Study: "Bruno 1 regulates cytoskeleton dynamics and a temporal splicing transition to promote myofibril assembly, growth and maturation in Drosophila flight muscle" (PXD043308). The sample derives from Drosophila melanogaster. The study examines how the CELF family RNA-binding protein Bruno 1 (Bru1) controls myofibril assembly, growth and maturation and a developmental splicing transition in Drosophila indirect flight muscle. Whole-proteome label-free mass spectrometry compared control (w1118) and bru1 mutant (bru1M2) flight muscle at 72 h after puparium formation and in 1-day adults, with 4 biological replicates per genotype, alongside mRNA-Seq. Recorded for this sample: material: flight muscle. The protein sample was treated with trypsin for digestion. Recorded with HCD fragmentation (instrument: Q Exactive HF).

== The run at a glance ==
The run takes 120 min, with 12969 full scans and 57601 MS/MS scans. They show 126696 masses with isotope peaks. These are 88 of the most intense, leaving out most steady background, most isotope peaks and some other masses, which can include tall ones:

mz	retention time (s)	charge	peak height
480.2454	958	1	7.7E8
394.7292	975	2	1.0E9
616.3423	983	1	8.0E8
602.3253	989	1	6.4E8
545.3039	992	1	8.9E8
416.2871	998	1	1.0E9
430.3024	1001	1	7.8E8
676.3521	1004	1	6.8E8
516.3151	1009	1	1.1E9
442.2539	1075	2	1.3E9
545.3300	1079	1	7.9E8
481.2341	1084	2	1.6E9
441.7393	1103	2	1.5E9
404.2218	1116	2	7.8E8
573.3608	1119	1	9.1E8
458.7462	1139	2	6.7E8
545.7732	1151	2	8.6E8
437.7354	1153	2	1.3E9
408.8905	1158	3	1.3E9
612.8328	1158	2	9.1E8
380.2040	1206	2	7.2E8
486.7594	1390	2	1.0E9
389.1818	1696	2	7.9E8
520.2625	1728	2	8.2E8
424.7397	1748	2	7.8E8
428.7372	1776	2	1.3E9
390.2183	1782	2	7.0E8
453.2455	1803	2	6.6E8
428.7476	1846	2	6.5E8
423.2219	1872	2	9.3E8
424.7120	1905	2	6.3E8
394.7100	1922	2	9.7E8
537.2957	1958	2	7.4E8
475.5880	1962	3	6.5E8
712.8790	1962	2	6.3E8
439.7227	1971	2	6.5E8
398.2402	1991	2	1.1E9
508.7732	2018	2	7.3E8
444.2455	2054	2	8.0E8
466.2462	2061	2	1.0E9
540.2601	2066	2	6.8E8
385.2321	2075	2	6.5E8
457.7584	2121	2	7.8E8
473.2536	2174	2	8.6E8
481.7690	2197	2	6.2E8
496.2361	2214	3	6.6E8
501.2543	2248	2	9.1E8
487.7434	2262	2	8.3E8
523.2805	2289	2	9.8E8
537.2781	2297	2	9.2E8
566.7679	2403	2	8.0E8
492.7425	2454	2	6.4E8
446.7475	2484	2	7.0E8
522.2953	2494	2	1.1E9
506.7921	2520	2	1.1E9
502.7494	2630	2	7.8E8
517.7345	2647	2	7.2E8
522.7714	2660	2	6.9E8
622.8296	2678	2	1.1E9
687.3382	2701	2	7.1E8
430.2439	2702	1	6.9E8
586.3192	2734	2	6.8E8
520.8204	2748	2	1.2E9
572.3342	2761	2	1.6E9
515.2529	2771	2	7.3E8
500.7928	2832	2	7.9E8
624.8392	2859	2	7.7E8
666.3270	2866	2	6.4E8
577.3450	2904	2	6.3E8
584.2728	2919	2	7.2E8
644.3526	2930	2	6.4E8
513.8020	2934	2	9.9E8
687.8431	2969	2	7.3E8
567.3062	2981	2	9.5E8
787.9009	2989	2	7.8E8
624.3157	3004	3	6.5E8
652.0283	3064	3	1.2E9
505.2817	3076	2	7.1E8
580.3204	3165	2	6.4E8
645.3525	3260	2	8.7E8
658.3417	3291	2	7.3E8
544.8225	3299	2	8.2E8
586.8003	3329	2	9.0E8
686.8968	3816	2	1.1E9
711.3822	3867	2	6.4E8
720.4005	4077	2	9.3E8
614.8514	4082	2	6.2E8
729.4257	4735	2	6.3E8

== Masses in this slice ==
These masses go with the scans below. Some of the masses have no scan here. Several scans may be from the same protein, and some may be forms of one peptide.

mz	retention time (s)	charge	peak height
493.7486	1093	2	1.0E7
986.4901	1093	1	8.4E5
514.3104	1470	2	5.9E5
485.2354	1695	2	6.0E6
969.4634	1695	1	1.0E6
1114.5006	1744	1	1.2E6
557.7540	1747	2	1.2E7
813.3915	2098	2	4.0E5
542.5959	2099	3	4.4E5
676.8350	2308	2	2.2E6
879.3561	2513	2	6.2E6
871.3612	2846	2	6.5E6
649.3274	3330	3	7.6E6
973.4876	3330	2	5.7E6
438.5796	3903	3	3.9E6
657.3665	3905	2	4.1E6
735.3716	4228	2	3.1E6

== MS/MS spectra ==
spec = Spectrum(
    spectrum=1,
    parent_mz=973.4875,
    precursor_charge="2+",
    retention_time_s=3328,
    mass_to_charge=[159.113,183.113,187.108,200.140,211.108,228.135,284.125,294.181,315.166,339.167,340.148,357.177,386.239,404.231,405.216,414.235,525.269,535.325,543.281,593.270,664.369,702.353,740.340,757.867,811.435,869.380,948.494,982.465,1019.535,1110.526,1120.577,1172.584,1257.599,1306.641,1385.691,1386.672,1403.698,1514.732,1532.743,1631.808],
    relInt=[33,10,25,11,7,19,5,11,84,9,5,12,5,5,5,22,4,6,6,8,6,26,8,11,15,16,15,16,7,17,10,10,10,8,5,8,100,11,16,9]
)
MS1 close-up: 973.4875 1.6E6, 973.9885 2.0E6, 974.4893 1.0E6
Matched peaks: 1403.698: y12, 315.166: b3, 159.113: a2, 702.353: y12^2+, 187.108: b2, 414.235: b4, 228.135: internal-VQ, 1532.743: y13, 811.435: y6, 948.494: y7, 357.177: internal-QVE, 200.140: internal-VQ-CO, 294.181: y2, 1514.732: y13-H2O, 757.867: y13-H2O^2+, 1120.577: y9, 1631.808: y14, 339.167: internal-QVE-H2O, 1306.641: y11, 1386.672: y12-NH3, 593.270: internal-PGETAH, 1019.535: y8, 535.325: y4, 543.281: b5, 664.369: y5, 1385.691: y12-H2O, 284.125: internal-EPG, 386.239: a4, 405.216: y3-NH3, 404.231: y3-H2O, 525.269: b5-H2O
Leading candidate: SVQVEPGETAHFEIQFK
How sure: 99%

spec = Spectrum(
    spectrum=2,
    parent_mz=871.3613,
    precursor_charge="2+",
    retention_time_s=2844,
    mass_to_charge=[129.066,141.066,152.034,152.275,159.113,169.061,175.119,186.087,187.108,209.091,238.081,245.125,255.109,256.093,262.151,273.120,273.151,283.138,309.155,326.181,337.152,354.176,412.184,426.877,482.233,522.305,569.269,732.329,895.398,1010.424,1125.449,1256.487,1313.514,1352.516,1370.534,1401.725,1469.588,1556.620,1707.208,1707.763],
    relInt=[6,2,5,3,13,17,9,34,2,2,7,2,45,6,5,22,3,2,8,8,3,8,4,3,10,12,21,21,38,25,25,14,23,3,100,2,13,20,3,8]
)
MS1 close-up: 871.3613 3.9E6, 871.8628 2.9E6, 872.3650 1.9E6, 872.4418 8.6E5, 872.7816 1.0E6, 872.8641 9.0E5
Matched peaks: 1370.534: y12, 255.109: b3-H2O, 895.398: y7, 186.087: b2, 1125.449: y9, 1010.424: y8, 1313.514: y11, 273.120: b3, 569.269: y5, 732.329: y6, 1556.620: y14, 169.061: b2-NH3, 1256.487: y10, 159.113: internal-SV-CO, 1469.588: y13, 482.233: y4, 175.119: y1, 354.176: b4-H2O, 256.093: b3-NH3, 262.151: y2, 412.184: b5-NH3, 1352.516: y12-H2O, 187.108: internal-SV, 245.125: a3
Leading candidate: GQSVGGMDDYYSGYSR
How sure: 99%

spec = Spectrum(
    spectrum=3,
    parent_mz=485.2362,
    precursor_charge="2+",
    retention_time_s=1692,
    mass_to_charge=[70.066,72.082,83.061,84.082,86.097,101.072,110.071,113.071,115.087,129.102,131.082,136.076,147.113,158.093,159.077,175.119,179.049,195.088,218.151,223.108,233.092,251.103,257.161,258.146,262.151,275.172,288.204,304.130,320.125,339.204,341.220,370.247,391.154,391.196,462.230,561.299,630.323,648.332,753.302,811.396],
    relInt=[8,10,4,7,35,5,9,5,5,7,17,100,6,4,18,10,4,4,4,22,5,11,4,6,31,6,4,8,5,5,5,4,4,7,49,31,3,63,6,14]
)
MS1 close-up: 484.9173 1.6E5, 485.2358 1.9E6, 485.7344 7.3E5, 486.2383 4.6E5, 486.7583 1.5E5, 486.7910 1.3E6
Matched peaks: 136.076: immonium Y, 648.332: y6, 462.230: y4, 561.299: y5, 262.151: y2, 223.108: y4-NH3^2+, 159.077: b2, 131.082: a2, 811.396: y7, 251.103: internal-SY, 72.082: immonium V, 175.119: y1, 304.130: b3-H2O, 391.196: y3, 258.146: internal-SVA, 233.092: internal-SY-H2O, 158.093: y1-NH3, 630.323: y6-H2O
Leading candidate: ASYSVAESR
How sure: 99%

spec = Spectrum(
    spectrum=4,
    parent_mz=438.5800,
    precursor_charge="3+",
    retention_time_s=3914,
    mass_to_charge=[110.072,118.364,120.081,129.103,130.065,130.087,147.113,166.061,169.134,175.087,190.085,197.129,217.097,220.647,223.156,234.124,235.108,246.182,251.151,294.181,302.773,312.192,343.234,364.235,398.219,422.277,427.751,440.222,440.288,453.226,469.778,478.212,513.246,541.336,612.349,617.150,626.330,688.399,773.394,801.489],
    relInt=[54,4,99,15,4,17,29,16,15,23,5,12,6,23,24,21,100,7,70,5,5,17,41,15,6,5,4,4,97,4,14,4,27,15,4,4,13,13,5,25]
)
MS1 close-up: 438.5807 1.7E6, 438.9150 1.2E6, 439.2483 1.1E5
Matched peaks: 235.108: a2, 120.081: immonium F, 440.288: y4, 251.151: internal-LH, 110.072: immonium H, 343.234: y3, 147.113: y1, 513.246: b4, 801.489: y7, 223.156: internal-LH-CO, 220.647: y4^2+, 130.087: y1-NH3, 541.336: y5, 129.103: y1-H2O, 169.134: internal-PV-CO, 364.235: internal-LHI, 469.778: y8^2+, 688.399: y6, 626.330: b5, 197.129: internal-PV, 246.182: y2, 398.219: internal-FLH, 422.277: y4-H2O, 294.181: internal-PPV, 773.394: b6
Leading candidate: DFLHIFTPPVK
How sure: 99%

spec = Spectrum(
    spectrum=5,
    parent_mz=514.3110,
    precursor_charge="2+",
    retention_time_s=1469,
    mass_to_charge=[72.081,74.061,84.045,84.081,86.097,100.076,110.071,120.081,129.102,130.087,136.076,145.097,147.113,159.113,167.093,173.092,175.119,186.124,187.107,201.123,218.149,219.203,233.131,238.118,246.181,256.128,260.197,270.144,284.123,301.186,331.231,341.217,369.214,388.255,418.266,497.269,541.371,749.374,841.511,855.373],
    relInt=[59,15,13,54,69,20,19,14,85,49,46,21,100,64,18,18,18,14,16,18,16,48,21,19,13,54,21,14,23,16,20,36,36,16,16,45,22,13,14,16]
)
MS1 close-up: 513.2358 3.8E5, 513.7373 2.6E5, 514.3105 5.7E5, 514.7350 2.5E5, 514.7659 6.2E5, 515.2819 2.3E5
Matched peaks: 147.113: y1, 129.102: y1-H2O, 159.113: a2, 72.081: immonium V, 84.081: immonium K-NH3, 130.087: y1-NH3, 497.269: internal-VDK[+57.0215]P, 284.123: b3-H2O, 541.371: y5, 187.107: b2, 841.511: y7, 246.181: y2
Leading candidate: SVDK[+57.0215]PVVVK
How sure: 70%

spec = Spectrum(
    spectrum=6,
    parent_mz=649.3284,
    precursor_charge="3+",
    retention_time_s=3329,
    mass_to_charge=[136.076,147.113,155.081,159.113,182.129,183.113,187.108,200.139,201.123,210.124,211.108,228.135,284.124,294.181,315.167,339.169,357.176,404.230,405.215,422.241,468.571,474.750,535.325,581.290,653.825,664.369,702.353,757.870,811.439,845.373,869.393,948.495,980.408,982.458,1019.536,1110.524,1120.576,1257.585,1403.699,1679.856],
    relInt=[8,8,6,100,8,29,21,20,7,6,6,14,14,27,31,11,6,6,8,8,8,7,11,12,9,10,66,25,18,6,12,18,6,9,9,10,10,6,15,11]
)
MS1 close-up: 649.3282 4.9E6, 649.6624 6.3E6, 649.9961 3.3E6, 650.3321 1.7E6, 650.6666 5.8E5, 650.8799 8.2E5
Same neutral mass as scan 1, at another charge and at about the same time. Shared peaks include scan 1's y4, y5, y6, y7, y8, y9, y12 and y12^2+.
Matched peaks: 159.113: a2, 702.353: y12^2+, 315.167: b3, 294.181: y2, 757.870: y13-H2O^2+, 187.108: b2, 200.139: internal-VQ-CO, 948.495: y7, 811.439: y6, 1403.699: y12, 284.124: internal-EPG, 228.135: internal-VQ, 339.169: internal-QVE-H2O, 535.325: y4, 664.369: y5, 1120.576: y9, 653.825: y11^2+, 1019.536: y8, 147.113: y1, 422.241: y3, 405.215: y3-NH3, 474.750: y7^2+, 155.081: internal-PG, 404.230: y3-H2O, 357.176: internal-QVE
Leading candidate: SVQVEPGETAHFEIQFK
How sure: 99%

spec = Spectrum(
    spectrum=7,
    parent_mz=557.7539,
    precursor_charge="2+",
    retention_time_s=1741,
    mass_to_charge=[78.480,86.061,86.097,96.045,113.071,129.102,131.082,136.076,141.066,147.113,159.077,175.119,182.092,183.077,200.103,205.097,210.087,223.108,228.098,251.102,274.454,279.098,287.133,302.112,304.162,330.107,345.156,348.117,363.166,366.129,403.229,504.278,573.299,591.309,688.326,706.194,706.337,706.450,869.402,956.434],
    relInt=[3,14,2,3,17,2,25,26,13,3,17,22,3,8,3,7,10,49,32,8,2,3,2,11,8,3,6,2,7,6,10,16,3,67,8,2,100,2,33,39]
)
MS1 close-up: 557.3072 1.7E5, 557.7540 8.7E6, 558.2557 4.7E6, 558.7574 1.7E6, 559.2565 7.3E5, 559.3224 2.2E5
Matched peaks: 706.337: y6, 591.309: y5, 223.108: internal-SY-CO, 956.434: y8, 869.402: y7, 228.098: b3-H2O, 136.076: immonium Y, 131.082: a2, 175.119: y1, 159.077: b2, 504.278: y4, 141.066: b2-H2O, 403.229: y3, 688.326: y6-H2O, 304.162: y2, 251.102: internal-SY, 366.129: internal-SYD, 345.156: y6-NH3^2+, 573.299: y5-H2O, 279.098: internal-YD, 348.117: internal-SYD-H2O, 287.133: y2-NH3
Leading candidate: GTSYDSTVER
How sure: 99%

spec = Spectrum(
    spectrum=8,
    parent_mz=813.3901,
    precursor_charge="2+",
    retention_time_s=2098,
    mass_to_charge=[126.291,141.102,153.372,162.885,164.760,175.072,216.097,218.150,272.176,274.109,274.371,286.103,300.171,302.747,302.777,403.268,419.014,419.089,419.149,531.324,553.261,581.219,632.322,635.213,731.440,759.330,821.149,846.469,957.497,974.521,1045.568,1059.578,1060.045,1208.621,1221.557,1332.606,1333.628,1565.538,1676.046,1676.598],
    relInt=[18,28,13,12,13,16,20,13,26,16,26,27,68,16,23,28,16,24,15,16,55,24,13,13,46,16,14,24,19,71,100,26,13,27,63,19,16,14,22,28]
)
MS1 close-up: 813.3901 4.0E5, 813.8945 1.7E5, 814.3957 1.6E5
Matched peaks: 1045.568: y9, 974.521: y8, 731.440: y6, 403.268: y3, 1208.621: y10, 286.103: b3-H2O, 581.219: b5, 846.469: y7, 957.497: y8-NH3, 175.072: a2, 531.324: y4, 218.150: y2
Leading candidate: DSTNYAQDTVQK[+57.0215]AK
How sure: 90%

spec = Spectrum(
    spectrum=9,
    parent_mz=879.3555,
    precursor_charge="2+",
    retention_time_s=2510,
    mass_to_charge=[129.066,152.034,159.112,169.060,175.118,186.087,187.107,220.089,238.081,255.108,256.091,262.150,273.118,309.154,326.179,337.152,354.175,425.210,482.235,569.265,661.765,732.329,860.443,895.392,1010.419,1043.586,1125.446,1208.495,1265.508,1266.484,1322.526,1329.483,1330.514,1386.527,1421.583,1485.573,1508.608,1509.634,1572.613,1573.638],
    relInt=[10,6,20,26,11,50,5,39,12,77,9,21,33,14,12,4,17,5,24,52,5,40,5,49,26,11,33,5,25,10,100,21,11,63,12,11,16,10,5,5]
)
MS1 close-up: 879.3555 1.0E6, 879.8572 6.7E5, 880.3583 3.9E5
Against scan 2, the neutral mass is about 15.99 Da heavier. Shared peaks include that scan's y1, y2, y4, y5, y6, y7, y8 and y9. Moved by the same mass: scan 2's y11 to 1329.483, y12 to 1386.527, y13 to 1485.573, y14 to 1572.613.
Matched peaks: 1322.526: y12-CH4SO, 255.108: b3-H2O, 1386.527: y12, 569.265: y5, 186.087: b2, 895.392: y7, 732.329: y6, 273.118: b3, 1125.446: y9, 169.060: b2-NH3, 1010.419: y8, 1265.508: y11-CH4SO, 482.235: y4, 1329.483: y11, 262.150: y2, 159.112: internal-SV-CO, 354.175: b4-H2O, 1421.583: y13-CH4SO, 175.118: y1, 1485.573: y13, 256.091: b3-NH3, 425.210: y3, 1572.613: y14, 187.107: internal-SV
Leading candidate: GQSVGGM[+15.9949]DDYYSGYSR
How sure: 99%

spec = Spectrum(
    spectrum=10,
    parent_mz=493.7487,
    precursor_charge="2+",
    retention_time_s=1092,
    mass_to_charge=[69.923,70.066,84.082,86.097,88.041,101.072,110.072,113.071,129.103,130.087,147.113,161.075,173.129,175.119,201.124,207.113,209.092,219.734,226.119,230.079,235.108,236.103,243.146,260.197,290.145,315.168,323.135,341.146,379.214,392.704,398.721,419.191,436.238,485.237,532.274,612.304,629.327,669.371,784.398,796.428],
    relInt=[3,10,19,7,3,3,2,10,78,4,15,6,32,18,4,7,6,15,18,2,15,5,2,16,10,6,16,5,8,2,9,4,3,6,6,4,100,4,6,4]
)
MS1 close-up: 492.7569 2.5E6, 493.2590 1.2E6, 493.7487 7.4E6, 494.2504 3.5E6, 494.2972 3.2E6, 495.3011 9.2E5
Matched peaks: 629.327: y5, 84.082: immonium K-NH3, 175.119: y1, 70.066: immonium P, 290.145: y2, 379.214: y6^2+, 86.097: immonium L/I, 315.168: y5^2+, 485.237: precursor-NH3^2+, 532.274: y4, 341.146: b3-NH3, 612.304: y5-NH3, 419.191: y3, 436.238: y7^2+, 88.041: a1, 230.079: b2
Leading candidate: DNKPLEDR
How sure: 99%

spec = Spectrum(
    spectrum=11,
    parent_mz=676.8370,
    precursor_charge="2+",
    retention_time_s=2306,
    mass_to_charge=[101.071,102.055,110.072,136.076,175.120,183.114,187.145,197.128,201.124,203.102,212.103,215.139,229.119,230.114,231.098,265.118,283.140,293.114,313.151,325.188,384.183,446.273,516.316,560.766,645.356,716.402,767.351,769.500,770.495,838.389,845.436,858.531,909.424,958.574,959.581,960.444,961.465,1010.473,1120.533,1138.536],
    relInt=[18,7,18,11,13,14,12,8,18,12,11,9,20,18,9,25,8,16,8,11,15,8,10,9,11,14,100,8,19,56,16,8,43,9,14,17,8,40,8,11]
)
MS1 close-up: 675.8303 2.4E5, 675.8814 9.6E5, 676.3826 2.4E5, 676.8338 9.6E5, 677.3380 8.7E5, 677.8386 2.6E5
Matched peaks: 767.351: y6, 838.389: y7, 909.424: y8, 1010.473: y9, 230.114: internal-TQ, 101.071: immonium Q, 384.183: y6^2+, 175.120: y1, 187.145: a2, 212.103: internal-TQ-H2O, 136.076: immonium Y, 1138.536: y10, 325.188: b3-H2O, 215.139: b2, 560.766: y10-H2O^2+, 197.128: b2-H2O, 1120.533: y10-H2O
Leading candidate: ITQTAAPMNSYR
How sure: 99%

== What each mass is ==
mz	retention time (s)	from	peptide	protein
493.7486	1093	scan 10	DNKPLEDR	Obsc
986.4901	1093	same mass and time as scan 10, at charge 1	DNKPLEDR	Obsc
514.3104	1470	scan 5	SVDK[+57.0215]PVVVK (uncertain)	Obsc, if the peptide is right
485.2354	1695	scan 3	ASYSVAESR	Obsc
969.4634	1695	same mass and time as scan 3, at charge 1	ASYSVAESR	Obsc
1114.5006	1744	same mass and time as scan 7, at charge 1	GTSYDSTVER	Obsc
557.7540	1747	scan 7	GTSYDSTVER	Obsc
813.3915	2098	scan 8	DSTNYAQDTVQK[+57.0215]AK	Obsc
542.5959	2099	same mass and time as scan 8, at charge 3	DSTNYAQDTVQK[+57.0215]AK	Obsc
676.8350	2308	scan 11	ITQTAAPMNSYR	Obsc
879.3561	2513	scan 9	GQSVGGM[+15.9949]DDYYSGYSR	Obsc
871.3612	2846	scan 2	GQSVGGMDDYYSGYSR	Obsc
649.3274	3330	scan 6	SVQVEPGETAHFEIQFK	Obsc
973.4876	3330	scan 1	SVQVEPGETAHFEIQFK	Obsc
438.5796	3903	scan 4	DFLHIFTPPVK	Obsc
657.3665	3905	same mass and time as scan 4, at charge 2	DFLHIFTPPVK	Obsc
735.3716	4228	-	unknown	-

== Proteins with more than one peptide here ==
- Scans 1, 2, 3, 4, 6, 7, 8, 9, 10 and 11: 8 peptides of Protein Obscurin (Obsc, A8DYP0). These scans cover residues 837-850, 853-863, 903-918, 934-943, 988-996, 1025-1041, 1052-1059 and 1064-1075 of its 4218 residues. Scan 5 may belong here too.